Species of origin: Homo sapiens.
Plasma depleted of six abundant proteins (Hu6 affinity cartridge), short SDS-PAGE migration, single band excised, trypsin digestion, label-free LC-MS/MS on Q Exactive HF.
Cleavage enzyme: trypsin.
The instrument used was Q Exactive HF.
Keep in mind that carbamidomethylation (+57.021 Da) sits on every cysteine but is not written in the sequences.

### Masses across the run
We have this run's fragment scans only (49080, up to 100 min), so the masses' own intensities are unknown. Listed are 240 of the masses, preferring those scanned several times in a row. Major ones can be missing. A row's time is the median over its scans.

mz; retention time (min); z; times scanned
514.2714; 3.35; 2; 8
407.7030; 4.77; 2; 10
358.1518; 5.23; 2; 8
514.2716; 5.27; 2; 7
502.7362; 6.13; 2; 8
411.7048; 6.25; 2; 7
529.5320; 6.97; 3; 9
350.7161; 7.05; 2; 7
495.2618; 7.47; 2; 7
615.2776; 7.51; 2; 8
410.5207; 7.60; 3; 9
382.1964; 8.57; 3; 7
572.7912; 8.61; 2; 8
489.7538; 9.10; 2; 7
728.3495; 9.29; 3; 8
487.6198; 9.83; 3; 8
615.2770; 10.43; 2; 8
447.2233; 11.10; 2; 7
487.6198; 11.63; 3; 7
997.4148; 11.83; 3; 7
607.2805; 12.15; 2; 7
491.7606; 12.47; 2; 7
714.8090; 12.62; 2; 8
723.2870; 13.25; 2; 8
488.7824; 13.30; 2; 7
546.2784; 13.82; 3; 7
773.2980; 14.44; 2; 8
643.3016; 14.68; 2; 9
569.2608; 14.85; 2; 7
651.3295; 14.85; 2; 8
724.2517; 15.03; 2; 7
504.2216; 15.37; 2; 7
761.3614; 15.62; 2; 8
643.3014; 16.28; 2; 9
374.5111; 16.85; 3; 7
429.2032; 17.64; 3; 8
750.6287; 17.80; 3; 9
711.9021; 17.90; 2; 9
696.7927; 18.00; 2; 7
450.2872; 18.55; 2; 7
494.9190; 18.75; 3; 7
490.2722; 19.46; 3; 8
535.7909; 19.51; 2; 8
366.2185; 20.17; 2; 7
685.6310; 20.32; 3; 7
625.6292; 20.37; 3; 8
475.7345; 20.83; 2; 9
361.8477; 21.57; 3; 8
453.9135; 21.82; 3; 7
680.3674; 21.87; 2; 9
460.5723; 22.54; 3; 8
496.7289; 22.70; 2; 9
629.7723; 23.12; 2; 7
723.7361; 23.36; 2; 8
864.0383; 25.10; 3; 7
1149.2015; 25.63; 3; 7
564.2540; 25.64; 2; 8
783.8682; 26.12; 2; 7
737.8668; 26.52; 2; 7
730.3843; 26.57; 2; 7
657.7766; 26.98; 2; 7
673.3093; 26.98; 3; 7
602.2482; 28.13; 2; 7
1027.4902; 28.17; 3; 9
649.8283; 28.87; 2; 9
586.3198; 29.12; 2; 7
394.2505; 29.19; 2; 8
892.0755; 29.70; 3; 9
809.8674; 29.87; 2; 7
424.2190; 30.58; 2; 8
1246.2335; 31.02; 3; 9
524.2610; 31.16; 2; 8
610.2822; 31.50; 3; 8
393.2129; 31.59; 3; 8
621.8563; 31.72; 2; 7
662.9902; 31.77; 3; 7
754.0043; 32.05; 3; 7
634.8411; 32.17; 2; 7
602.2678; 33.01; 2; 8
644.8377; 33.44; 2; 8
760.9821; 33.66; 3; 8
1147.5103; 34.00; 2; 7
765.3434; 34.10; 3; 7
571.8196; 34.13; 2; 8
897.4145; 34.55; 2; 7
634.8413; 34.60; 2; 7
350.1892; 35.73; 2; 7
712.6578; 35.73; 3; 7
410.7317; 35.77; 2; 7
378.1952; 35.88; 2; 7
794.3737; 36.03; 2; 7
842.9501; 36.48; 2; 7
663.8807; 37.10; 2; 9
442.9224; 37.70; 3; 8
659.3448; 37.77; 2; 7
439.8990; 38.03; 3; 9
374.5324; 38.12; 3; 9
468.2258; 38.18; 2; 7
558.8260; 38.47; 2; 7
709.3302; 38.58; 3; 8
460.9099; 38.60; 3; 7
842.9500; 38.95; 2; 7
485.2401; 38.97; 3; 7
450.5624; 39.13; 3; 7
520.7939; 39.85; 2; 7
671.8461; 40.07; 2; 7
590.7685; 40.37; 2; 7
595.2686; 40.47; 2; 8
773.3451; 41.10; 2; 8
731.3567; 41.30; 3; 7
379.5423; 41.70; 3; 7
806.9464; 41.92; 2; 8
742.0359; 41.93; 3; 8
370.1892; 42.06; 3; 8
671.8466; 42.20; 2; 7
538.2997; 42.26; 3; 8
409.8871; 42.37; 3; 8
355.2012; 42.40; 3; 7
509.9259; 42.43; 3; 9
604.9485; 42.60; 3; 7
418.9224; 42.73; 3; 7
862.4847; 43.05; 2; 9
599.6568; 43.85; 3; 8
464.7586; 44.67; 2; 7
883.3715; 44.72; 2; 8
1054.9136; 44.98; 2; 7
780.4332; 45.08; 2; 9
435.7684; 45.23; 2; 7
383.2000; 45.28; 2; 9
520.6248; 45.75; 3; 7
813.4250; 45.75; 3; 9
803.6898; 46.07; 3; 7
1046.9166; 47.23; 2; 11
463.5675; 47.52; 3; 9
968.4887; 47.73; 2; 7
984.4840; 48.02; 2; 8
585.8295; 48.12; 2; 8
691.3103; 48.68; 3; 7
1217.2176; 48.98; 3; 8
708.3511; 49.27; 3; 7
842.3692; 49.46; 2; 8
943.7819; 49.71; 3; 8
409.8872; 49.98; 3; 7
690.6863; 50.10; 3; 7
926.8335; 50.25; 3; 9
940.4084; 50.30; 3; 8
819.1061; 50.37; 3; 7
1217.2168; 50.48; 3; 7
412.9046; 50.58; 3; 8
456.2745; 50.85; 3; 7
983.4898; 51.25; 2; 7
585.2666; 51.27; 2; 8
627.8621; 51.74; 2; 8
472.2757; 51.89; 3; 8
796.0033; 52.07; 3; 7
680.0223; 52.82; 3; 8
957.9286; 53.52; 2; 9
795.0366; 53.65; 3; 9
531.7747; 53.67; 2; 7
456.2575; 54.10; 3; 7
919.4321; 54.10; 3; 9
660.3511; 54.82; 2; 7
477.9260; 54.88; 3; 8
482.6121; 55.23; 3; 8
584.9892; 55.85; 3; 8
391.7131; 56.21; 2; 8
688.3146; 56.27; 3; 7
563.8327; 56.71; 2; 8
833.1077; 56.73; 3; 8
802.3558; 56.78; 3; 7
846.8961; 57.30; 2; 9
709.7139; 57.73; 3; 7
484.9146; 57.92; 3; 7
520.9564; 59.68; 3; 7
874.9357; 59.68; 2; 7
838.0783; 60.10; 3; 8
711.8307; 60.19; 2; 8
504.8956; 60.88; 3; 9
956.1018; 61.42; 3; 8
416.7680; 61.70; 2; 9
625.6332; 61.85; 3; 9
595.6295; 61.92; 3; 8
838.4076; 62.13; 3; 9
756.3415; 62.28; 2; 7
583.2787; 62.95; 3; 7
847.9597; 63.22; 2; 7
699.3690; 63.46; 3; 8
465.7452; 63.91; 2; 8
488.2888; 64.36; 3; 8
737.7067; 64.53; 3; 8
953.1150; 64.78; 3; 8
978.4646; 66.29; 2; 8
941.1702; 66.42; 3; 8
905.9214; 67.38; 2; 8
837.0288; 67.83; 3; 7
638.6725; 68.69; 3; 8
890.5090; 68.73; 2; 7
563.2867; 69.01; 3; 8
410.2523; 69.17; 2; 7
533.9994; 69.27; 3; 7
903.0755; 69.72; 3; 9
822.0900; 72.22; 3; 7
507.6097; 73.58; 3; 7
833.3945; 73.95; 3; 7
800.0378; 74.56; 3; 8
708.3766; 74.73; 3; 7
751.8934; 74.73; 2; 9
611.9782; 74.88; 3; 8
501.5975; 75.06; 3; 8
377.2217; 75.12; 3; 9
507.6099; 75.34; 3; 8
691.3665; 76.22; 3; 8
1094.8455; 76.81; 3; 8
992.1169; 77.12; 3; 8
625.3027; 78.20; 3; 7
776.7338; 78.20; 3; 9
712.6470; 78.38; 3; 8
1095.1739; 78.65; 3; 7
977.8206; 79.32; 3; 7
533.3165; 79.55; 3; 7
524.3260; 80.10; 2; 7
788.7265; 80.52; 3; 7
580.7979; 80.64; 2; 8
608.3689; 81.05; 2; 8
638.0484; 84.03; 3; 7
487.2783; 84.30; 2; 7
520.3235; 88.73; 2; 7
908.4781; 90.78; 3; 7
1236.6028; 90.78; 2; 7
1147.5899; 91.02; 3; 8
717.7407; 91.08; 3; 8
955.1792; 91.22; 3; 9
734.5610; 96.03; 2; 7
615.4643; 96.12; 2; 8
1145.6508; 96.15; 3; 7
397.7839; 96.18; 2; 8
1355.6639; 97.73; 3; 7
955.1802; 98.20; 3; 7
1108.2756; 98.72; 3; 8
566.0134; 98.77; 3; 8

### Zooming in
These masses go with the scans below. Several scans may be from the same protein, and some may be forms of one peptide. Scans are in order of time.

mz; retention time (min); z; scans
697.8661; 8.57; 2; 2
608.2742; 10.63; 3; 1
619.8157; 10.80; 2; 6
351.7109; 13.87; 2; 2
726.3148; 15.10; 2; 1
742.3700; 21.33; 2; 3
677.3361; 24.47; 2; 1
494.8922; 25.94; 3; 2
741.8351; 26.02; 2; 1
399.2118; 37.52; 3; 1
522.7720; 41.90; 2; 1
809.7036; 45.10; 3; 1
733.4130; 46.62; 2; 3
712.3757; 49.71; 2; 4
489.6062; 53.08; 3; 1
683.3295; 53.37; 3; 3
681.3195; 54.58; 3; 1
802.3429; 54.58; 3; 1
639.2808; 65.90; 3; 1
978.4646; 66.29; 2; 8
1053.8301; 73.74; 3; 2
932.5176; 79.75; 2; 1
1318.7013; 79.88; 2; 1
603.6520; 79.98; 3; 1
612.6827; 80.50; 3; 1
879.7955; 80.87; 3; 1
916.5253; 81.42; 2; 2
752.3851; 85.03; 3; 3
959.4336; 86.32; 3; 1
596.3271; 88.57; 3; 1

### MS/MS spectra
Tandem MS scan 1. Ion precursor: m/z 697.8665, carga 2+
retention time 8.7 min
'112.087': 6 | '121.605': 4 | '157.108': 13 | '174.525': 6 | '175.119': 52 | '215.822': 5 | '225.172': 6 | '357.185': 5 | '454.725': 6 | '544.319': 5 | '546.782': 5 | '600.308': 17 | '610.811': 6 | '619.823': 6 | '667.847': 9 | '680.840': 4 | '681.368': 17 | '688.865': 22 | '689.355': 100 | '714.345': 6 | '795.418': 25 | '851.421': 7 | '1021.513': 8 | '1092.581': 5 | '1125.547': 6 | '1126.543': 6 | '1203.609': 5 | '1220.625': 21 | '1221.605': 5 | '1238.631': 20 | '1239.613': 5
Match: RLSNENHGIAQR
Posterior probability: 0.99
Lower-ranked matches: none in contention
Source protein: Inter-alpha-trypsin inhibitor heavy chain H2 (ITIH2, P19823)
Matched peaks: {"prec-NH3 2+": 689.355, "y1": 175.119, "y7": 795.418, "prec-H2O 2+": 688.865, "b11": 1220.625, "y11": 1238.631, "y6": 681.368, "b5": 600.308, "y1-H2O": 157.108, "b9": 1021.513, "b7": 851.421, "y11 2+": 619.823, "b6": 714.345, "b8 2+": 454.725, "b11 2+": 610.811, "immonium R-NH3": 112.087, "y10 M+1": 1126.543, "y10": 1125.547, "y5": 544.319, "b11-NH3": 1203.609, "b10 2+": 546.782, "y11-NH3": 1221.605, "y3-NH3": 357.185}

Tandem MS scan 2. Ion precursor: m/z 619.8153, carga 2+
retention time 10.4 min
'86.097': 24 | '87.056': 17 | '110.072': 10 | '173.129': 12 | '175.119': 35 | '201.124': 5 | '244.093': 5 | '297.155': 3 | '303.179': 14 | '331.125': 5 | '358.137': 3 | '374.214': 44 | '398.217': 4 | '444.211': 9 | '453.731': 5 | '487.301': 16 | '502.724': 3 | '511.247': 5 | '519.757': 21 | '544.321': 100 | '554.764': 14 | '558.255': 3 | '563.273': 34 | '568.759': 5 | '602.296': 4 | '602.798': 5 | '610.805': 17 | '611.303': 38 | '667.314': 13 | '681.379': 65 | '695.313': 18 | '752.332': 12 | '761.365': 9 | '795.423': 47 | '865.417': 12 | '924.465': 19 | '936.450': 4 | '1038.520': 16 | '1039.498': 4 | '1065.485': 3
Relative to scan 1, the neutral mass is about 156.10 Da lighter. The peaks in common include that scan's y1, y5, y6 and y7. Shifted by that mass: scan 1's b5 to 444.211 (b4 here), b6 to 558.255 (b5 here), b7 to 695.313 (b6 here), b9 to 865.417 (b8 here).
Match: LSNENHGIAQR
Posterior probability: 0.99
Lower-ranked matches: none in contention
Source protein: Inter-alpha-trypsin inhibitor heavy chain H2 (ITIH2, P19823)
Matched peaks: {"y5": 544.321, "y6": 681.379, "y7": 795.423, "y3": 374.214, "prec-NH3 2+": 611.303, "y1": 175.119, "y10 2+": 563.273, "immonium L/I": 86.097, "y9 2+": 519.757, "y8": 924.465, "b6": 695.313, "prec-H2O 2+": 610.805, "immonium N": 87.056, "y4": 487.301, "y9": 1038.520, "y10-NH3 2+": 554.764, "y2": 303.179, "a6": 667.314, "b7": 752.332, "a2": 173.129, "b8": 865.417, "immonium H": 110.072, "b4": 444.211, "b2": 201.124, "int(SNE)": 331.125, "y9-NH3 2+": 511.247, "y8-H2O 2+": 453.731, "int(NE)": 244.093, "b9": 936.450, "y7 2+": 398.217, "b3-H2O": 297.155, "int(NEN)": 358.137, "b5": 558.255}

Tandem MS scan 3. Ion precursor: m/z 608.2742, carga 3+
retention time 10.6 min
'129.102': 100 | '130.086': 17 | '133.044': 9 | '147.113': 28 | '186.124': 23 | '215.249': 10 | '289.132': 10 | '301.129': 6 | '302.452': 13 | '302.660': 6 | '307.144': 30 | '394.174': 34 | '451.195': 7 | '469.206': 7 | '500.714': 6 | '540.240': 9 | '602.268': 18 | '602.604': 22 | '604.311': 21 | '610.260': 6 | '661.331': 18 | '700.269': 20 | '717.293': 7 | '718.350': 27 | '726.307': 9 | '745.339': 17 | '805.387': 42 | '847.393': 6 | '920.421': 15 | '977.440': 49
Match: EGGKDACKGDSGGPLSCK
Posterior probability: 0.99
Lower-ranked matches: none in contention
Source protein: Coagulation factor XI (F11, P03951)
Matched peaks: {"y1-H2O": 129.102, "y10": 977.440, "y8": 805.387, "y3": 394.174, "y2": 307.144, "y1": 147.113, "y7": 718.350, "int(GK)": 186.124, "prec-NH3 3+": 602.604, "y5": 604.311, "b7-H2O": 700.269, "prec-H2O 3+": 602.268, "y6": 661.331, "y1-NH3": 130.086, "y9": 920.421, "y2-H2O": 289.132, "b6-H2O": 540.240, "immonium C(cam)": 133.044, "y14 2+": 726.307, "b5-H2O": 469.206, "b13 2+": 610.260, "b10-H2O 2+": 500.714, "y5 2+": 302.660, "y17 2+": 847.393}

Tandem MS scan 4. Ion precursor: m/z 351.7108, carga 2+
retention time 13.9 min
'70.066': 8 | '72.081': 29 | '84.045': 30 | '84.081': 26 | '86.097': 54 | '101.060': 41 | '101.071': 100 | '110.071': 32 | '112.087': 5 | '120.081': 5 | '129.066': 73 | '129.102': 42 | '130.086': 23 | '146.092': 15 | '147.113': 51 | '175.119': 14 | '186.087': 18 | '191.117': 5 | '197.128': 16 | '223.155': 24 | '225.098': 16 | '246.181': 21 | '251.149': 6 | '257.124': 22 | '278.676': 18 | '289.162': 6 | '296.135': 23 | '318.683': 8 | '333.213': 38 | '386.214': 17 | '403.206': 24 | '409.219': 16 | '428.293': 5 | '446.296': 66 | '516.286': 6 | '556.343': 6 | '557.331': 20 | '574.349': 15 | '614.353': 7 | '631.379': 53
Match: AGQLSVK
Posterior probability: 0.99
Lower-ranked matches: none in contention
Source protein: Complement component C8 gamma chain (C8G, P07360)
Matched peaks: {"a2": 101.071, "b2": 129.066, "y4": 446.296, "immonium L/I": 86.097, "y6": 631.379, "y1": 147.113, "y1-H2O": 129.102, "y3": 333.213, "immonium Q-NH3": 84.045, "immonium V": 72.081, "immonium K-NH3": 84.081, "y1-NH3": 130.086, "b3": 257.124, "y2": 246.181, "y5-NH3": 557.331, "y5-H2O 2+": 278.676, "int(GQ)": 186.087, "y6-NH3": 614.353, "y5-H2O": 556.343}
Probably co-isolated: SHALQLNNR (3+), giving y1 175.119, b2 225.098, y2 289.162, b3 296.135, y3 403.206, b4 409.219, y4 516.286

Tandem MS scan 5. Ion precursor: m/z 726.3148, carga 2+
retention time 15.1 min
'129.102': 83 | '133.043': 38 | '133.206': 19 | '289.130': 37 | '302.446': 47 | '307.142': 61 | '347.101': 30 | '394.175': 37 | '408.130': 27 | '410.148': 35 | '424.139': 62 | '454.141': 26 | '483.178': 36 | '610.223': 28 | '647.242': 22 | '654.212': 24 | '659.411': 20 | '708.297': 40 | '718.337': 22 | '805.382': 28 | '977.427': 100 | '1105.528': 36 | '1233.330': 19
Against scan 3, the neutral mass is about 371.19 Da lighter. Recurring here: that scan's y2, y3, y8 and y10.
Match: DACKGDSGGPLSCK
Posterior probability: 0.90
Lower-ranked matches: none in contention
Source protein: Coagulation factor XI (F11, P03951)
Matched peaks: {"y10": 977.427, "y1-H2O": 129.102, "y2": 307.142, "immonium C(cam)": 133.043, "y2-H2O": 289.130, "y3": 394.175, "y11": 1105.528, "b3": 347.101, "y8": 805.382, "b6": 647.242}

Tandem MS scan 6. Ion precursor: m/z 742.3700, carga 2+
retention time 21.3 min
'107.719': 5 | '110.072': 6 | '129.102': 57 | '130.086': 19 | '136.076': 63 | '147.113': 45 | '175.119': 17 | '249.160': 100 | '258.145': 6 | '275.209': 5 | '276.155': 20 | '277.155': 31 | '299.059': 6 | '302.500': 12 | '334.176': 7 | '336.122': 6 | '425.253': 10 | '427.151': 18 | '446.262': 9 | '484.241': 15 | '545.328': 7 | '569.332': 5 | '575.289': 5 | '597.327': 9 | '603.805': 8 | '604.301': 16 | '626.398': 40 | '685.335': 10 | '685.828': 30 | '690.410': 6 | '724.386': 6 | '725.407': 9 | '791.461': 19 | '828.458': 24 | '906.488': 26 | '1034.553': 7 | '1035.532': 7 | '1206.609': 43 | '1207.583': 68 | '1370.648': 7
Match: IYGN[Deamidated]Q[Deamidated]DTSSQLKK
Posterior probability: 0.90
Lower-ranked matches: none in contention
Source protein: Inter-alpha-trypsin inhibitor heavy chain H2 (ITIH2, P19823)
Matched peaks: {"a2": 249.160, "y11": 1207.583, "immonium Y": 136.076, "y1-H2O": 129.102, "y1": 147.113, "b2": 277.155, "y12 2+": 685.828, "y8": 906.488, "y1-NH3": 130.086, "y7": 791.461, "y11 2+": 604.301, "y12": 1370.648, "b3": 334.176, "y9": 1035.532, "y6": 690.410, "int(YGN[Deamidated])": 336.122, "y2": 275.209}

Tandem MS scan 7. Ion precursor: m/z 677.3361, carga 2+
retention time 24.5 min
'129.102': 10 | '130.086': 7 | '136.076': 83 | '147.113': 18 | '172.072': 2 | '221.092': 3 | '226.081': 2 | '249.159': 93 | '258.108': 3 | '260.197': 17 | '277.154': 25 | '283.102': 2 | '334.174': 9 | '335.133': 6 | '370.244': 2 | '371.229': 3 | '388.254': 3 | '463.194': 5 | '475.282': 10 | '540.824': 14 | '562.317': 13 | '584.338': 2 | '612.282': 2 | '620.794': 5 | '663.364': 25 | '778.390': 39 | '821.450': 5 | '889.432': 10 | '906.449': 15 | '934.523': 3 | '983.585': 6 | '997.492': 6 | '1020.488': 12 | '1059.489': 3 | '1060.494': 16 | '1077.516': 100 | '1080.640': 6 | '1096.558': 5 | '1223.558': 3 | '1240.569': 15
Relative to scan 6, this peptide measures about 130.07 Da lighter. The peaks in common include scan 6's b2, b3 and y1. Moved by the same mass, divided by the ion's charge: that scan's y11 to 1077.516 (y10 here), y12 to 1240.569 (y11 here), y12 2+ to 620.794 (y11 2+ here).
Match: IYGNQDTSSQLK
Posterior probability: 0.99
Lower-ranked matches: none in contention
Source protein: Inter-alpha-trypsin inhibitor heavy chain H2 (ITIH2, P19823)
Matched peaks: {"y10": 1077.516, "a2": 249.159, "immonium Y": 136.076, "y7": 778.390, "y6": 663.364, "b2": 277.154, "y1": 147.113, "y2": 260.197, "y10-NH3": 1060.494, "y8": 906.449, "y11": 1240.569, "y5": 562.317, "y9": 1020.488, "y1-H2O": 129.102, "y4": 475.282, "y8-NH3": 889.432, "b3": 334.174, "y1-NH3": 130.086, "int(YGN)": 335.133, "int(YGNQ)": 463.194, "y11 2+": 620.794, "y10-H2O": 1059.489, "y11-NH3": 1223.558, "int(YG)": 221.092, "y3-NH3": 371.229, "y3": 388.254, "y3-H2O": 370.244, "y11-NH3 2+": 612.282, "int(GN)": 172.072}

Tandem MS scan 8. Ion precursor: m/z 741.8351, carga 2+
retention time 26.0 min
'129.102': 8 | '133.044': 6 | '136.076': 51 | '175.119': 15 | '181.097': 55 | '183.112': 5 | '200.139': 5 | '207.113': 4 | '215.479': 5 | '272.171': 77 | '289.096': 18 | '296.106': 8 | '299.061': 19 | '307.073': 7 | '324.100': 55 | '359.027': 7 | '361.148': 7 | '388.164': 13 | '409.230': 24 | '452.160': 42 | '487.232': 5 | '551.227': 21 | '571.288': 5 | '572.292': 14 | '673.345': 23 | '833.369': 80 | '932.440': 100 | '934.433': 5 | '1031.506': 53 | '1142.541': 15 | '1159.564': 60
Match: YCQVVCTYHPR
Posterior probability: 0.99
Lower-ranked matches: none in contention
Source protein: Coagulation factor XI (F11, P03951)
Matched peaks: {"y7": 932.440, "y6": 833.369, "y2": 272.171, "y9": 1159.564, "b2": 324.100, "y8": 1031.506, "immonium Y": 136.076, "b3": 452.160, "y3": 409.230, "y5": 673.345, "b4": 551.227, "int(CQ)": 289.096, "y9-NH3": 1142.541, "y1": 175.119, "y4": 572.292, "int(CQV)": 388.164, "a2": 296.106, "immonium C(cam)": 133.044, "int(CQVV)": 487.232}

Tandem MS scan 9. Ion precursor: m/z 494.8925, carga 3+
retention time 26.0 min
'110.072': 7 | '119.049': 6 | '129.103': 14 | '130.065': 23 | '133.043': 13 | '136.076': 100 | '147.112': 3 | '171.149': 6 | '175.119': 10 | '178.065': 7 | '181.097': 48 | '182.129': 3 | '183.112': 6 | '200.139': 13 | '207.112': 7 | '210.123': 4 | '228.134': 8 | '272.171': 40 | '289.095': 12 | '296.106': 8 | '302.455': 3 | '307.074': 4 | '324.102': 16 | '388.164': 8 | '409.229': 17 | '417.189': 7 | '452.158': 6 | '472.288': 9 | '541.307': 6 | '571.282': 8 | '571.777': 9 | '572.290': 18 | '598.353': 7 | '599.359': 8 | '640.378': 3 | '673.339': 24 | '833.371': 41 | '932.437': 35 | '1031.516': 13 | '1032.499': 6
The same neutral mass as scan 8, at another charge and at about the same time. The peaks in common include scan 8's y1, y2, y3, y4, y5, y6, y7 and y8.
Match: YCQVVCTYHPR
Posterior probability: 0.99
Lower-ranked matches: none in contention
Source protein: Coagulation factor XI (F11, P03951)
Matched peaks: {"immonium Y": 136.076, "y6": 833.371, "y2": 272.171, "y7": 932.437, "y5": 673.339, "y4": 572.290, "y3": 409.229, "b2": 324.102, "int(QV-CO)": 200.139, "y8": 1031.516, "immonium C(cam)": 133.043, "int(CQ)": 289.095, "y1": 175.119, "y9-NH3 2+": 571.777, "int(CQV)": 388.164, "a2": 296.106, "int(QV)": 228.134, "y9-H2O 2+": 571.282, "y6 2+": 417.189, "immonium H": 110.072, "b3": 452.158}

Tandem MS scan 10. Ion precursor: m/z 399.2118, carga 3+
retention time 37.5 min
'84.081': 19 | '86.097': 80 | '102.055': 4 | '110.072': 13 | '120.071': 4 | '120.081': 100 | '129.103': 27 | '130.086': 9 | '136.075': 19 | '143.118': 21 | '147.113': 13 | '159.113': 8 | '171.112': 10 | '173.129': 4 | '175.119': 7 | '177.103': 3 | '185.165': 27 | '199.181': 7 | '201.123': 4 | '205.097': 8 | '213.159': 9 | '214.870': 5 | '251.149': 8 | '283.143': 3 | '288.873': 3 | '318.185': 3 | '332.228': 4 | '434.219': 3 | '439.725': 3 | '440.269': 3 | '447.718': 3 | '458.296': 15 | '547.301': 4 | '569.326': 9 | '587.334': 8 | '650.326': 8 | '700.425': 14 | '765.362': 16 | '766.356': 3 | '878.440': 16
Match: TVLSKMM[Oxidation]GSPK at M+1
Posterior probability: 0.15
Lower-ranked matches: TVLSKM[Oxidation]MGSPK at M+1, 0.15
Source protein: Little elongation complex subunit 1 (ICE1, Q9Y2F5), if the peptide is right
Matched peaks (top candidate): {"immonium L/I": 86.097, "y1-H2O": 129.103, "immonium K-NH3": 84.081, "y1": 147.113, "y1-NH3": 130.086, "y10 2+": 547.301, "a2": 173.129, "b2": 201.123}

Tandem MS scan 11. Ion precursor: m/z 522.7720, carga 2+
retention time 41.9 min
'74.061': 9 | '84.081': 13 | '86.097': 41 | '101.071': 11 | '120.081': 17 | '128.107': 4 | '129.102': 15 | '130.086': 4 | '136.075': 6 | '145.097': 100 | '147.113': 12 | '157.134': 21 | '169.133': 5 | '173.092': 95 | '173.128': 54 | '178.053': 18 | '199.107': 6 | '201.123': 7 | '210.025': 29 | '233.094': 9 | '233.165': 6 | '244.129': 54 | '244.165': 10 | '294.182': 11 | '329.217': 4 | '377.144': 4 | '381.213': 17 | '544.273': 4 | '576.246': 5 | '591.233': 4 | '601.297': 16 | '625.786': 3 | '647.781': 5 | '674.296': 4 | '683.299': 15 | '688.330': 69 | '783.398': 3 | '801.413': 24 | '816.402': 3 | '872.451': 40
Match: TAAISGYSFK
Posterior probability: 0.99
Lower-ranked matches: none in contention
Source protein: Coagulation factor XI (F11, P03951)
Matched peaks: {"a2": 145.097, "b2": 173.092, "y6": 688.330, "int(IS-CO)": 173.128, "b3": 244.129, "immonium L/I": 86.097, "y8": 872.451, "y7": 801.413, "immonium F": 120.081, "y3": 381.213, "y5": 601.297, "y1-H2O": 129.102, "immonium K-NH3": 84.081, "y1": 147.113, "y2": 294.182, "a1": 74.061, "int(IS)": 201.123, "immonium Y": 136.075, "y1-NH3": 130.086, "y4": 544.273, "y7-H2O": 783.398}

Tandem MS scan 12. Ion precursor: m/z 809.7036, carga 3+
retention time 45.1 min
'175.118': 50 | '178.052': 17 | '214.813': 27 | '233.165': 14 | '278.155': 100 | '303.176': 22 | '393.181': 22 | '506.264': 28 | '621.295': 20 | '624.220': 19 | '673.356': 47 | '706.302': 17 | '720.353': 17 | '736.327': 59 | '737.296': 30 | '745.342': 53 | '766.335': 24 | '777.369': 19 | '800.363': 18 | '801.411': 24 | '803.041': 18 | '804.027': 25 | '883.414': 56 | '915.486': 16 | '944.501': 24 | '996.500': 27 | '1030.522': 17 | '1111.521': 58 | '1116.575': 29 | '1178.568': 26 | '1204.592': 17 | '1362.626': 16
Match: QCSHQISACNKDIYVDLDMK at M+2
Posterior probability: 0.80
Lower-ranked matches: none in contention
Source protein: Coagulation factor XI (F11, P03951), if the peptide is right
Matched peaks: {"y2": 278.155, "b6-H2O": 736.327, "y9": 1111.521, "y7": 883.414, "b6-NH3": 737.296, "y4": 506.264, "y8": 996.500, "y3": 393.181, "y5": 621.295, "b5-NH3": 624.220, "prec-H2O 3+": 803.041, "y6": 720.353, "b12-H2O 2+": 706.302}

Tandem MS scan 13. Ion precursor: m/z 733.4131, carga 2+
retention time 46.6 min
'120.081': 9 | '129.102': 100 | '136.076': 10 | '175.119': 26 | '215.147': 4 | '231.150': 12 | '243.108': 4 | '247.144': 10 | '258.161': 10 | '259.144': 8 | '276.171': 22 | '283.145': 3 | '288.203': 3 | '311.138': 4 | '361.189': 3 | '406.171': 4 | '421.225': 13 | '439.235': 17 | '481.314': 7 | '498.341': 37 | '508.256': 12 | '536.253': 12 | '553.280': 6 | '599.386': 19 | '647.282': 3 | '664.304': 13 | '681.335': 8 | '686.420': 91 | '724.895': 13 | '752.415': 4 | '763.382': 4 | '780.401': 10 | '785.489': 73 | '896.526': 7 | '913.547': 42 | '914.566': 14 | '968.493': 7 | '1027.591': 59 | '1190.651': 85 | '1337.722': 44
Match: KFYNQVSTPLLR
Posterior probability: 0.99
Lower-ranked matches: none in contention
Source protein: Inter-alpha-trypsin inhibitor heavy chain H2 (ITIH2, P19823)
Matched peaks: {"y6": 686.420, "y10": 1190.651, "y7": 785.489, "y9": 1027.591, "y11": 1337.722, "y8": 913.547, "y4": 498.341, "y1": 175.119, "b2": 276.171, "y5": 599.386, "b3": 439.235, "prec-NH3 2+": 724.895, "b5-NH3": 664.304, "b3-H2O": 421.225, "b4-NH3": 536.253, "b6": 780.401, "b2-H2O": 258.161, "immonium Y": 136.076, "immonium F": 120.081, "b2-NH3": 259.144, "b5": 681.335, "y4-NH3": 481.314, "b8": 968.493, "y8-NH3": 896.526, "b4": 553.280, "int(YNQ)": 406.171, "b6-NH3": 763.382, "a6": 752.415, "int(FY)": 311.138, "int(NQ)": 243.108, "int(FY-CO)": 283.145, "y2": 288.203}

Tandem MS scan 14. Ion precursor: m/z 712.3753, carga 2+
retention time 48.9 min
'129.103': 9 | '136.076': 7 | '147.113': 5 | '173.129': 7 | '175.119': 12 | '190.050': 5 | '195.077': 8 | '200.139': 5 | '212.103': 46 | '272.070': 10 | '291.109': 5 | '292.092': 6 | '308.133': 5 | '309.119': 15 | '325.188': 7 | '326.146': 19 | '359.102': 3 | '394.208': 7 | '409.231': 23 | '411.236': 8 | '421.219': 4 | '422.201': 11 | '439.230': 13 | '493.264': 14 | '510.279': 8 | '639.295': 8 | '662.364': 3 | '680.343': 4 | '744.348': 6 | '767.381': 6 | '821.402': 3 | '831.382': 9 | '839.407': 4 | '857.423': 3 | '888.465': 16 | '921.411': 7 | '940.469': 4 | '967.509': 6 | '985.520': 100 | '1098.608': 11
Match: NPNLPPETVDSLK
Posterior probability: 0.99
Lower-ranked matches: none in contention
Source protein: Apolipoprotein D (APOD, P05090)
Matched peaks: {"y9": 985.520, "b2": 212.103, "b3": 326.146, "y8": 888.465, "b3-NH3": 309.119, "y9 2+": 493.264, "b4": 439.230, "y10": 1098.608, "b4-NH3": 422.201, "y1-H2O": 129.103, "int(PPETVD)": 639.295, "b2-NH3": 195.077, "a4": 411.236, "int(PNL)": 325.188, "y9-H2O": 967.509, "y1": 147.113, "b3-H2O": 308.133, "b4-H2O": 421.219}

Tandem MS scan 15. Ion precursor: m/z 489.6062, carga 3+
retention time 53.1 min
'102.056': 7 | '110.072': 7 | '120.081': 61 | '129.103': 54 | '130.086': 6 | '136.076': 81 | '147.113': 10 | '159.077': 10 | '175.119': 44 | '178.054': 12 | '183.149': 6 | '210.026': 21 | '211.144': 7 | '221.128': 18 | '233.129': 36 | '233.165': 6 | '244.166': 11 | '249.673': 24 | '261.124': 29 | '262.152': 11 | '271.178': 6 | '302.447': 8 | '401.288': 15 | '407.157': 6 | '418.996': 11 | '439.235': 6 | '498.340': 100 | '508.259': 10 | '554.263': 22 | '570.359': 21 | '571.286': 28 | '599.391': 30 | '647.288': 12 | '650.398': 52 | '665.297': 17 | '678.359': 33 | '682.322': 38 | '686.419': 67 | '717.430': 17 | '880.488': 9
Relative to scan 13, the neutral mass is about 0.99 Da heavier. Shared peaks include that scan's b3, y1, y4, y5 and y6. Shifted by that mass: scan 13's b4 to 554.263, b5 to 682.322.
Match: KFYN[Deamidated]QVSTPLLR
Posterior probability: 0.95
Lower-ranked matches: KFYNQ[Deamidated]VSTPLLR, 0.05
Source protein: Inter-alpha-trypsin inhibitor heavy chain H2 (ITIH2, P19823)
Matched peaks (top candidate): {"y4": 498.340, "immonium Y": 136.076, "y6": 686.419, "immonium F": 120.081, "y1": 175.119, "b5": 682.322, "y5": 599.391, "y4 2+": 249.673, "b4": 554.263, "b5-NH3": 665.297, "y3": 401.288, "int(PL)": 211.144, "int(YN[Deamidated]Q)": 407.157, "b3": 439.235, "y2-NH3": 271.178, "int(PL-CO)": 183.149}

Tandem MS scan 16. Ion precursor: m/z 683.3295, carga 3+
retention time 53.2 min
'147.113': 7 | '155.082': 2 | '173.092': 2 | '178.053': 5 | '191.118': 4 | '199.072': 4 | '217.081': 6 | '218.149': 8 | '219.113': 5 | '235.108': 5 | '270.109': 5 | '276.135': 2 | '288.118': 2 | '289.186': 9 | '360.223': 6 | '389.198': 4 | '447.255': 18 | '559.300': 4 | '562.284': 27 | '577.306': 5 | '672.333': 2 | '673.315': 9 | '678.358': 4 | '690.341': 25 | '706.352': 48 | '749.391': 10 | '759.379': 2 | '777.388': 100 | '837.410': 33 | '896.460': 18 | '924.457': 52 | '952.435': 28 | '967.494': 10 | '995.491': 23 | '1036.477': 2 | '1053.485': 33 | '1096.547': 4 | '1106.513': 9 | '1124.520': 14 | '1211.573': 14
Match: RLYGSEAFATDFQDSAAAK
Posterior probability: 0.99
Lower-ranked matches: none in contention
Source protein: Alpha-1-antichymotrypsin (SERPINA3, P01011)
Matched peaks: {"b7": 777.388, "b8": 924.457, "b6": 706.352, "y10": 1053.485, "y8": 837.410, "y9": 952.435, "y6": 562.284, "y7": 690.341, "b9": 995.491, "a8": 896.460, "y5": 447.255, "y11": 1124.520, "b11": 1211.573, "a9": 967.494, "a7": 749.391, "y11-H2O": 1106.513, "y3": 289.186, "y7-NH3": 673.315, "y2": 218.149, "y1": 147.113, "y4": 360.223, "int(SE)": 217.081, "int(AF)": 219.113, "b5": 577.306, "int(SEA-H2O)": 270.109, "b5-H2O": 559.300, "int(SE-H2O)": 199.072, "a6": 678.358, "b10": 1096.547, "int(AF-CO)": 191.118, "b7 2+": 389.198, "int(AT)": 173.092, "int(FQ)": 276.135, "int(SEA)": 288.118, "b7-H2O": 759.379, "y7-H2O": 672.333, "int(AT-H2O)": 155.082}

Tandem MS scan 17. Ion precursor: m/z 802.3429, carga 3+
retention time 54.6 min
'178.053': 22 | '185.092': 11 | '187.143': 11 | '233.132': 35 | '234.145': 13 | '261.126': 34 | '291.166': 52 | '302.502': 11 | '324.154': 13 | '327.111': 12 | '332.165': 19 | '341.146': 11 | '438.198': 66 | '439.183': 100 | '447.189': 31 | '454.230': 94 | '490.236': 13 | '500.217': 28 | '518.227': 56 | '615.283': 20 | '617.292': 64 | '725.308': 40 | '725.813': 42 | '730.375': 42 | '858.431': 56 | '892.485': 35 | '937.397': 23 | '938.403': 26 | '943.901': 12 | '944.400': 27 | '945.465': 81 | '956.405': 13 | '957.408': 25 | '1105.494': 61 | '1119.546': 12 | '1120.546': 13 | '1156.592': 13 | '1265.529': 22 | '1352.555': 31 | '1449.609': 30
Match: M[Oxidation]LADAPPQ[Deamidated]DPSCCSGALYYGSK
Posterior probability: 0.90
Lower-ranked matches: none in contention
Source protein: Inter-alpha-trypsin inhibitor heavy chain H2 (ITIH2, P19823)
Matched peaks: {"int(PPQ[Deamidated]D)": 439.183, "y4": 454.230, "y9": 945.465, "y5": 617.292, "y10": 1105.494, "b5": 518.227, "y8": 858.431, "y3": 291.166, "y6": 730.375, "y13 2+ M+1": 725.813, "y13 2+": 725.308, "a2": 233.132, "b2": 261.126, "b4": 447.189, "y12": 1352.555, "y13": 1449.609, "b5-H2O": 500.217, "y17 2+": 944.400, "b9-H2O": 938.403, "y11": 1265.529, "b6": 615.283, "b3": 332.165, "b9": 956.405, "y2": 234.145, "a5": 490.236, "int(PPQ[Deamidated])": 324.154, "int(PS)": 185.092}

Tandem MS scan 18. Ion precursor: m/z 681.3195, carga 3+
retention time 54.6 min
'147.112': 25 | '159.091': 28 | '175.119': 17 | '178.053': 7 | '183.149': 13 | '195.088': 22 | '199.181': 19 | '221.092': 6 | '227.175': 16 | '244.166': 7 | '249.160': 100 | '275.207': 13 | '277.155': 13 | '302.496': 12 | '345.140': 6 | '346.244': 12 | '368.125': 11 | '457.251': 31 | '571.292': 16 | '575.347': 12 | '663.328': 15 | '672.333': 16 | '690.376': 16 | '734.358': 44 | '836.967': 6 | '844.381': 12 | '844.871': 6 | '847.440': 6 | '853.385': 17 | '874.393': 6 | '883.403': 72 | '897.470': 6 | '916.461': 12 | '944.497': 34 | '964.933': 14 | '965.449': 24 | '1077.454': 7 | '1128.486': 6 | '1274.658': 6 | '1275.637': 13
Match: LYGSEAFATDFQDSAAAKK + a sodium ion in place of a proton (+21.982 Da) (site open)
Posterior probability: 0.40
Lower-ranked matches: none in contention
Source protein: Alpha-1-antichymotrypsin (SERPINA3, P01011), if the peptide is right
Matched peaks: {"a2": 249.160, "y17 2+": 883.403, "y1": 147.112, "y7": 690.376, "y18 2+": 964.933, "y2": 275.207, "b2": 277.155, "y3": 346.244, "y6": 575.347, "b10": 1077.454, "y17-H2O 2+": 874.393, "int(GSEA)": 345.140}

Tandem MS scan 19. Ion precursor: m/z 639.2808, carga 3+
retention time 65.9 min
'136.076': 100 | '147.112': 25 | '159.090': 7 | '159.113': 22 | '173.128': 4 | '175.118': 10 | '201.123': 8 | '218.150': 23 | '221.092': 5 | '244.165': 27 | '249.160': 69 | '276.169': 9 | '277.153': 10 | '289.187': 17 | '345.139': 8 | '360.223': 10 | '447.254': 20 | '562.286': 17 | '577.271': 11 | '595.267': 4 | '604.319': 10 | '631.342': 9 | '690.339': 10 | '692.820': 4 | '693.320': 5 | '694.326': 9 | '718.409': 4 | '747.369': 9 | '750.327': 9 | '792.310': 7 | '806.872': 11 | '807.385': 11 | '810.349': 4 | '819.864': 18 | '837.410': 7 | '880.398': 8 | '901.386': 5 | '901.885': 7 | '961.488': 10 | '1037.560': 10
Compared with scan 16, the neutral mass is about 132.15 Da lighter. The peaks in common include scan 16's y1, y2, y3, y4, y5, y6, y7 and y8. Shifted by that mass: that scan's b8 to 792.310 (b7 here).
Match: LYGSEAFATDFQDSAAAK plus an aluminium ion in place of three protons (+23.958 Da), site not determined
Posterior probability: 0.90
Lower-ranked matches: none in contention
Source protein: Alpha-1-antichymotrypsin (SERPINA3, P01011)
Matched peaks: {"immonium Y": 136.076, "a2": 249.160, "y1": 147.112, "y2": 218.150, "y5": 447.254, "y6": 562.286, "y3": 289.187, "y7": 690.339, "b2": 277.153, "y4": 360.223, "int(DSAA)": 345.139, "y2-NH3": 201.123, "b7": 792.310, "y8": 837.410, "y17 2+": 901.885, "int(YG)": 221.092}

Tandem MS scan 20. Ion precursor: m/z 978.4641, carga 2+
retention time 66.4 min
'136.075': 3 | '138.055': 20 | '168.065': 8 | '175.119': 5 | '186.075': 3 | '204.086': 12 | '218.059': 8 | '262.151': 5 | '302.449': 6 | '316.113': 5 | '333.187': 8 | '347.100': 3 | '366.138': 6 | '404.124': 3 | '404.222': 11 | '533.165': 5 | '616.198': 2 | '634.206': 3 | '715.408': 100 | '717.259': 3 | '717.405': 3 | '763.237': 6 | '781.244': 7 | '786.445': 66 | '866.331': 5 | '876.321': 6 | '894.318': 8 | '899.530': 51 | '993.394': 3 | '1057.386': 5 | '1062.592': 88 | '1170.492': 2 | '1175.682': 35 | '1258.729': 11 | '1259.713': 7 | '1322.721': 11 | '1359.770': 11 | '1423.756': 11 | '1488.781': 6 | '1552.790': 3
Match: unidentified

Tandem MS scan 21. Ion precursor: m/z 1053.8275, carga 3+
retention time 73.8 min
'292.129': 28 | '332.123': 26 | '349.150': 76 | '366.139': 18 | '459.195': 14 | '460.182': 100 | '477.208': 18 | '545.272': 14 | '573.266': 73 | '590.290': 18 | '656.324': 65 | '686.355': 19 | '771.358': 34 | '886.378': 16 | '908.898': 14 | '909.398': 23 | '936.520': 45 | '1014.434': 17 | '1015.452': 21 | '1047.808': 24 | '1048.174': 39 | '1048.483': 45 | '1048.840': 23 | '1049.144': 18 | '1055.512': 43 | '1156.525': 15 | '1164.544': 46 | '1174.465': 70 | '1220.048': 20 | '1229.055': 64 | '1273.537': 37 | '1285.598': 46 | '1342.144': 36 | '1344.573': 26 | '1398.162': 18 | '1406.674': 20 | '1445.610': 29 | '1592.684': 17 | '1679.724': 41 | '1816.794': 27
Match: QGYQLIEGNQVLHSFTAVCQDDGTWHR
Posterior probability: 0.99
Lower-ranked matches: none in contention
Source protein: Complement C1r subcomponent (C1R, P00736)
Matched peaks: {"b4-NH3": 460.182, "b3": 349.150, "b5-NH3": 573.266, "y9": 1174.465, "y5": 656.324, "y21 2+": 1229.055, "y22 2+": 1285.598, "y20 2+": 1164.544, "y14": 1679.724, "y10": 1273.537, "y23 2+": 1342.144, "y6": 771.358, "y12": 1445.610, "int(YQ)": 292.129, "y15": 1816.794, "y11": 1344.573, "b3-NH3": 332.123, "prec-H2O 3+": 1047.808, "y15 2+ M+1": 909.398, "y21-H2O 2+": 1220.048, "b6-NH3": 686.355, "b5": 590.290, "b4": 477.208, "y8": 1014.434, "y13": 1592.684, "y7": 886.378, "y15 2+": 908.898, "b4-H2O": 459.195}

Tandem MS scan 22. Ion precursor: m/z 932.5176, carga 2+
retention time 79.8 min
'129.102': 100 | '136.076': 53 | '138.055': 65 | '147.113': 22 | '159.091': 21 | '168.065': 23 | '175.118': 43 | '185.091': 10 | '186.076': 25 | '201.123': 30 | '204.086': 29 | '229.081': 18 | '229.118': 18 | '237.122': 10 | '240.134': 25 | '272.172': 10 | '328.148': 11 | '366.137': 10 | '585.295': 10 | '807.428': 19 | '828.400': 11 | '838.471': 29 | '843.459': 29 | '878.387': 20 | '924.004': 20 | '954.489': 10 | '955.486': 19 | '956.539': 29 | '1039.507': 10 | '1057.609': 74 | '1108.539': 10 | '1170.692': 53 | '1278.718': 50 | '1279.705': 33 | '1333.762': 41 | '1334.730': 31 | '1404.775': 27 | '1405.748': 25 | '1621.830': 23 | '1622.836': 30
Match: KLW[Dioxidation]AYLTINQLLAER
Posterior probability: 0.90
Lower-ranked matches: none in contention
Source protein: Inter-alpha-trypsin inhibitor heavy chain H2 (ITIH2, P19823)
Matched peaks: {"y9": 1057.609, "y10": 1170.692, "immonium Y": 136.076, "y1": 175.118, "y11": 1333.762, "y13": 1622.836, "y8": 956.539, "y7": 843.459, "y12": 1404.775, "immonium W": 159.091, "prec-NH3 2+": 924.004, "b6": 807.428}

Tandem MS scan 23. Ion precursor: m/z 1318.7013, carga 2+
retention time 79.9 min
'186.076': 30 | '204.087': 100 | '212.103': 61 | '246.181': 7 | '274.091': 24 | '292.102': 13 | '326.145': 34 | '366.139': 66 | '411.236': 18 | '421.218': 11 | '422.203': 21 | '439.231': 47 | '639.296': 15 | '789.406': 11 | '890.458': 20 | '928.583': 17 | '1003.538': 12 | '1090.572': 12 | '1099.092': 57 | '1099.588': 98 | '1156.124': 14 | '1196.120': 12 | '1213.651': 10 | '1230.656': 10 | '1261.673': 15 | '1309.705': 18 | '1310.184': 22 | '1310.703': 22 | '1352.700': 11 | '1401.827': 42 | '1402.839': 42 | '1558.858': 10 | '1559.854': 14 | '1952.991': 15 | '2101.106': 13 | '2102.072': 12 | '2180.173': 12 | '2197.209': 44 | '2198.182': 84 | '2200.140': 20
Relative to scan 14, the neutral mass is about 1212.65 Da heavier. The peaks in common include scan 14's b2, b3 and b4. Shifted by that mass, divided by the ion's charge: scan 14's y8 to 2101.106 (y19 here), y9 to 2198.182 (y20 here), y9 2+ to 1099.588 (y20 2+ here).
Match: NPNLPPETVDSLKN[Deamidated]ILTSNNIDVK
Posterior probability: 0.65
Lower-ranked matches: none in contention
Source protein: Apolipoprotein D (APOD, P05090), if the peptide is right
Matched peaks: {"y20 2+": 1099.588, "y20": 2198.182, "b2": 212.103, "b4": 439.231, "b3": 326.145, "prec-NH3 2+": 1310.184, "b4-NH3": 422.203, "y8": 890.458, "a4": 411.236, "prec-H2O 2+": 1309.705, "y23 2+": 1261.673, "int(PPETVD)": 639.296, "y21 2+": 1156.124, "y14": 1559.854, "y19": 2101.106, "y20-H2O 2+": 1090.572, "y20-H2O": 2180.173, "y9": 1003.538, "b22 2+": 1196.120, "y7": 789.406, "b4-H2O": 421.218, "y11-H2O": 1213.651, "y2": 246.181}

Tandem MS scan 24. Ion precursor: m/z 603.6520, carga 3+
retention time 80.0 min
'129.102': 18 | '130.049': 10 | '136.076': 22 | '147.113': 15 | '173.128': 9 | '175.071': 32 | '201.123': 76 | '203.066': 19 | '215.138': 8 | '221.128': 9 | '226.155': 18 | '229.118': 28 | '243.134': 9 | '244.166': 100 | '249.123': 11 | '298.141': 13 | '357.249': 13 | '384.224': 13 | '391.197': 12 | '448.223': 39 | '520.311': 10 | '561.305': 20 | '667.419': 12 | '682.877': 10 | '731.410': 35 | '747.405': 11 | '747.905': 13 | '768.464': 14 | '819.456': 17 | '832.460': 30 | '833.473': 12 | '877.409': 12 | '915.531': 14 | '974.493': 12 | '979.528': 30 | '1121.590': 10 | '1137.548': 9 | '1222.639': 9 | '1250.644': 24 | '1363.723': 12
Match: DSLEFREIGELYLPK
Posterior probability: 0.99
Lower-ranked matches: none in contention
Source protein: Alpha-1-antichymotrypsin (SERPINA3, P01011)
Matched peaks: {"y2": 244.166, "a2": 175.071, "immonium Y": 136.076, "b2": 203.066, "y2-H2O": 226.155, "y1-H2O": 129.102, "y7": 819.456, "y1": 147.113, "y8-NH3": 915.531, "y12 2+ M+1": 747.905, "b3-H2O": 298.141, "y3": 357.249, "b7": 877.409, "y12 2+": 747.405, "y11 2+": 682.877, "y4": 520.311}

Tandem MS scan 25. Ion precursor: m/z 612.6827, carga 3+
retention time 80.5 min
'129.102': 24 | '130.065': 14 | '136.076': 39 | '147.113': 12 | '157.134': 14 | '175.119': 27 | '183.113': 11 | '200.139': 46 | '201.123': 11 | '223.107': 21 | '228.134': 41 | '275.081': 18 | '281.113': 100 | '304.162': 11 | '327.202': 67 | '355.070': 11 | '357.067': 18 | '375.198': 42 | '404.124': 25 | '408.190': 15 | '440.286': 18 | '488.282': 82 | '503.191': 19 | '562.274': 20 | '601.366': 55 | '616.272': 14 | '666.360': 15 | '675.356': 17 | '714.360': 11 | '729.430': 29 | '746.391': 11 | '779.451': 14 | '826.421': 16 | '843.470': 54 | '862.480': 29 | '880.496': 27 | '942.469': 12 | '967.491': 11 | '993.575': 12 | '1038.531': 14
Against scan 22, this peptide measures about 27.99 Da lighter. Recurring here: that scan's y1 and y7. Shifted by that mass: that scan's b6 to 779.451.
Match: KLW[Trp->Kynurenin]AYLTINQLLAER
Posterior probability: 0.85
Lower-ranked matches: none in contention
Source protein: Inter-alpha-trypsin inhibitor heavy chain H2 (ITIH2, P19823)
Matched peaks: {"y4": 488.282, "y5": 601.366, "y7": 843.470, "int(IN-CO)": 200.139, "y3": 375.198, "int(IN)": 228.134, "immonium Y": 136.076, "b7-H2O": 862.480, "y6": 729.430, "y1": 175.119, "b7": 880.496, "b5": 666.360, "b6": 779.451, "b8": 993.575, "y2": 304.162}

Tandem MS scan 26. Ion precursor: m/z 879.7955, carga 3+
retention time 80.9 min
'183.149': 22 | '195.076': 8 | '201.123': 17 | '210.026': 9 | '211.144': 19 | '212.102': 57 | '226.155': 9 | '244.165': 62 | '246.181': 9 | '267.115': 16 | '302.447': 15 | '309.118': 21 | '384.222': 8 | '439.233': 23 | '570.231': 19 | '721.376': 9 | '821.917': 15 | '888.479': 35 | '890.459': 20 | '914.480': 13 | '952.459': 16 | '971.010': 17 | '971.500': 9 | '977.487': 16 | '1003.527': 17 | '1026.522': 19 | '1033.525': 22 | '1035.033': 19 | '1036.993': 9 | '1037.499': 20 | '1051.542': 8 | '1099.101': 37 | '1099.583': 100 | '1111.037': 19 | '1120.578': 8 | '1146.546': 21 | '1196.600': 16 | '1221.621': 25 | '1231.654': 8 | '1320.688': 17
Match: NPNLPPETVDSLKN[Deamidated]ILTSNNIDVK at M+1
Posterior probability: 0.90
Lower-ranked matches: none in contention
Source protein: Apolipoprotein D (APOD, P05090)
Matched peaks: {"y20 2+": 1099.583, "b2": 212.102, "b4": 439.233, "b3-NH3": 309.118, "b11-H2O": 1146.546, "y8": 890.459, "y2": 246.181, "y11": 1231.654, "b2-NH3": 195.076}

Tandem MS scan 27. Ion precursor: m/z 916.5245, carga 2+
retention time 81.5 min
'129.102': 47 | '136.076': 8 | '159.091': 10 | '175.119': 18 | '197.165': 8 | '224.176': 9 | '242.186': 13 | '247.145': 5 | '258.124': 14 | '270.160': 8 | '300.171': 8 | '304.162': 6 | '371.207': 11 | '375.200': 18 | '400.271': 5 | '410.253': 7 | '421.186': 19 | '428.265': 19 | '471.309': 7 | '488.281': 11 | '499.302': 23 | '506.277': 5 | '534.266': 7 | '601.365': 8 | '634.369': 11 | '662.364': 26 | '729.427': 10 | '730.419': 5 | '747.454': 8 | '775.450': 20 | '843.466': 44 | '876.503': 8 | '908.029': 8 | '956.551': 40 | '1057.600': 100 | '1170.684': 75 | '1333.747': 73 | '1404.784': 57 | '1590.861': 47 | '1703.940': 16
Relative to scan 25, the neutral mass is about 3.99 Da lighter. The peaks in common include scan 25's y1, y2, y3, y4, y5, y6 and y7. Moved by the same mass: scan 25's b5 to 662.364, b6 to 775.450, b7 to 876.503.
Match: KLWAYLTINQLLAER
Posterior probability: 0.99
Lower-ranked matches: none in contention
Source protein: Inter-alpha-trypsin inhibitor heavy chain H2 (ITIH2, P19823)
Matched peaks: {"y9": 1057.600, "y10": 1170.684, "y11": 1333.747, "y12": 1404.784, "y13": 1590.861, "y7": 843.466, "y8": 956.551, "b5": 662.364, "b4": 499.302, "b6": 775.450, "b3": 428.265, "int(WAY)": 421.186, "y1": 175.119, "y3": 375.200, "y14": 1703.940, "int(WA)": 258.124, "b2": 242.186, "y4": 488.281, "int(LWA)": 371.207, "a5": 634.369, "immonium W": 159.091, "y6": 729.427, "b2-H2O": 224.176, "int(LW)": 300.171, "y5": 601.365, "b7": 876.503, "a6": 747.454, "immonium Y": 136.076, "a4": 471.309, "b3-H2O": 410.253, "y2": 304.162, "a3": 400.271}

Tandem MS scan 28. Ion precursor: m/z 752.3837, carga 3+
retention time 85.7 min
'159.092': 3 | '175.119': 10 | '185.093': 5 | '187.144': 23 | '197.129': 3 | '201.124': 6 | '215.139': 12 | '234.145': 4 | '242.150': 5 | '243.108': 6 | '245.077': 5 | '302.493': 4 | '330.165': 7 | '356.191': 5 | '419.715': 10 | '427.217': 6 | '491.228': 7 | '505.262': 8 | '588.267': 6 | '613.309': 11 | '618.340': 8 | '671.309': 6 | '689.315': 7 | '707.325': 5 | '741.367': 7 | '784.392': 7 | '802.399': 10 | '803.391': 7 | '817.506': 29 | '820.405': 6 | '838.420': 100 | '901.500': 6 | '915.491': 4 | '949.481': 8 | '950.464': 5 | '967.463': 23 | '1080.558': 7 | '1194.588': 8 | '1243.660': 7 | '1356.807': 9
Match: TLDEFTIIQNLQ[Deamidated]PQYQFR
Posterior probability: 0.99
Lower-ranked matches: none in contention
Source protein: Complement C1r subcomponent (C1R, P00736)
Matched peaks: {"y6": 838.420, "y7": 967.463, "a2": 187.144, "b2": 215.139, "y4": 613.309, "b7-H2O": 802.399, "y1": 175.119, "y6 2+": 419.715, "y9": 1194.588, "b6-H2O": 689.315, "y5": 741.367, "b3": 330.165, "b5-H2O": 588.267, "b7": 820.405, "int(QN)": 243.108, "int(DE)": 245.077, "b6": 707.325, "int(IQN)": 356.191, "int(IQ)": 242.150, "b2-H2O": 197.129}

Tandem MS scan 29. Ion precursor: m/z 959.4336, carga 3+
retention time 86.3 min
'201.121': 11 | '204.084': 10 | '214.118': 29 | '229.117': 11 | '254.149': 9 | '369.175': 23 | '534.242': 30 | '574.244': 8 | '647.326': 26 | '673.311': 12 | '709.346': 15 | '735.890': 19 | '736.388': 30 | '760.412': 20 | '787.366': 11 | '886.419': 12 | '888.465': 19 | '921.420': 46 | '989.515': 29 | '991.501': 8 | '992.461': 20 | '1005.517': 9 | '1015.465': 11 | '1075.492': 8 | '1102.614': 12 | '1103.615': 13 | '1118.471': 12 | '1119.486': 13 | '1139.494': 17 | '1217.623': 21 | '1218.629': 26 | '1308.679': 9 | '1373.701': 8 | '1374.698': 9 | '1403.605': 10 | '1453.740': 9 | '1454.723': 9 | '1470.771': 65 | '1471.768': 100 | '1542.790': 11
Match: DIFPNTVFADSN[Deamidated]IDSVM[Oxidation]APDAFVCGR at M+1
Posterior probability: 0.40
Lower-ranked matches: DIFPN[Deamidated]TVFADSNIDSVM[Oxidation]APDAFVCGR at M+1, 0.15
Source protein: Coagulation factor XI (F11, P03951), if the peptide is right
Matched peaks (top candidate): {"y8": 921.420, "y9": 992.461, "y10": 1139.494, "y6": 709.346, "a2": 201.121, "b2": 229.117, "b9": 1005.517, "y10-CH4SO": 1075.492}

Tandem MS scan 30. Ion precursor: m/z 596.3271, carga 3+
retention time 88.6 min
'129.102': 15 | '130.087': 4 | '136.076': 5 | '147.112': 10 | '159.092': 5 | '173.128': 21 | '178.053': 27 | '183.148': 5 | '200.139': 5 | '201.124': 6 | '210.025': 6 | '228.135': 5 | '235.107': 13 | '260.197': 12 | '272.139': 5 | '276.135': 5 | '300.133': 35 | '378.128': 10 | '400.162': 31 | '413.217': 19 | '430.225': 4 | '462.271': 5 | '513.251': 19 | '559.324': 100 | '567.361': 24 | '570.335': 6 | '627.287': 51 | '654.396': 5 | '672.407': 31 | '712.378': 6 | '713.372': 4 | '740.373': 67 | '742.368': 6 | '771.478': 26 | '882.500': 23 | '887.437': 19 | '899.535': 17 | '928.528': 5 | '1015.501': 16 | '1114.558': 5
Match: LGGNYGPTVLVQQEALK
Posterior probability: 0.25
Lower-ranked matches: SLRTTIGEAFERLHR at M+1, 0.20
Matched peaks (top candidate): {"y1-H2O": 129.102, "y2": 260.197, "y1": 147.112, "y5-H2O": 570.335, "immonium Y": 136.076, "y8": 928.528, "b3": 228.135, "a3": 200.139, "y1-NH3": 130.087}

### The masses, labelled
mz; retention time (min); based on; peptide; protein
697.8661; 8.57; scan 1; RLSNENHGIAQR; ITIH2
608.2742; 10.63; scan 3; EGGKDACKGDSGGPLSCK; F11
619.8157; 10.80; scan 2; LSNENHGIAQR; ITIH2
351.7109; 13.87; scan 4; AGQLSVK; C8G
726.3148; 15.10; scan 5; DACKGDSGGPLSCK; F11
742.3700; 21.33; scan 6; IYGN[Deamidated]Q[Deamidated]DTSSQLKK; ITIH2
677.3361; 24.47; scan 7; IYGNQDTSSQLK; ITIH2
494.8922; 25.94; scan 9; YCQVVCTYHPR; F11
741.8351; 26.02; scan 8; YCQVVCTYHPR; F11
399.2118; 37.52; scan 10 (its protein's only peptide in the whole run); TVLSKMM[Oxidation]GSPK at M+1 (only a guess); ICE1, if the peptide is right (rests on one peptide)
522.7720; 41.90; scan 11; TAAISGYSFK; F11
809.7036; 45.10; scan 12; QCSHQISACNKDIYVDLDMK at M+2 (uncertain); F11, if the peptide is right
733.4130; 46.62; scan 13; KFYNQVSTPLLR; ITIH2
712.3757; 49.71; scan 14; NPNLPPETVDSLK; APOD
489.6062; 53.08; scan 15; KFYN[Deamidated]QVSTPLLR (site uncertain); ITIH2
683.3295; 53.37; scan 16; RLYGSEAFATDFQDSAAAK; SERPINA3
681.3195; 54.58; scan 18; LYGSEAFATDFQDSAAAKK with a sodium ion in place of a proton (+21.982 Da); the site is not settled (only a guess); SERPINA3, if the peptide is right
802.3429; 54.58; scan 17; M[Oxidation]LADAPPQ[Deamidated]DPSCCSGALYYGSK; ITIH2
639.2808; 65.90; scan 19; LYGSEAFATDFQDSAAAK with an aluminium ion in place of three protons (+23.958 Da) (unlocalised); SERPINA3
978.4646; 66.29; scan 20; unknown; -
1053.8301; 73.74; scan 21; QGYQLIEGNQVLHSFTAVCQDDGTWHR; C1R
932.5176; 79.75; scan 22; KLW[Dioxidation]AYLTINQLLAER; ITIH2
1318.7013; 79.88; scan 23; NPNLPPETVDSLKN[Deamidated]ILTSNNIDVK (uncertain); APOD, if the peptide is right
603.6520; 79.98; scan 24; DSLEFREIGELYLPK; SERPINA3
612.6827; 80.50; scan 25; KLW[Trp->Kynurenin]AYLTINQLLAER; ITIH2
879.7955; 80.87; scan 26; NPNLPPETVDSLKN[Deamidated]ILTSNNIDVK at M+1; APOD
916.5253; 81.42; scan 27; KLWAYLTINQLLAER; ITIH2
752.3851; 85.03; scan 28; TLDEFTIIQNLQ[Deamidated]PQYQFR; C1R
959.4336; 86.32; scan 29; DIFPNTVFADSN[Deamidated]IDSVM[Oxidation]APDAFVCGR at M+1 (only a guess); F11, if the peptide is right
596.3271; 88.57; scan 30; LGGNYGPTVLVQQEALK (only a guess); -

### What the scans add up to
- Scans 1, 2, 6, 7, 13, 15, 17, 22, 25 and 27: 7 peptides of Inter-alpha-trypsin inhibitor heavy chain H2 (ITIH2, P19823). These scans cover residues 464-499, 582-596 and 639-660 of its 946 residues.
- Scans 3, 5, 8, 9 and 11: 4 peptides of Coagulation factor XI (F11, P03951). These scans cover residues 45-55, 92-101 and 565-582 of its 625 residues. Scans 12 and 29 may belong here too.
- Scans 14 and 26: 2 peptides of Apolipoprotein D (APOD, P05090). These scans cover residues 152-175 of its 189 residues. Scan 23 may belong here too.
- Scans 16, 19 and 24: 3 peptides of Alpha-1-antichymotrypsin (SERPINA3, P01011). These scans cover residues 159-177 and 301-315 of its 423 residues. Scan 18 may belong here too.
- Scans 21 and 28: 2 peptides of Complement C1r subcomponent (C1R, P00736). These scans cover residues 314-331 and 340-366 of its 705 residues.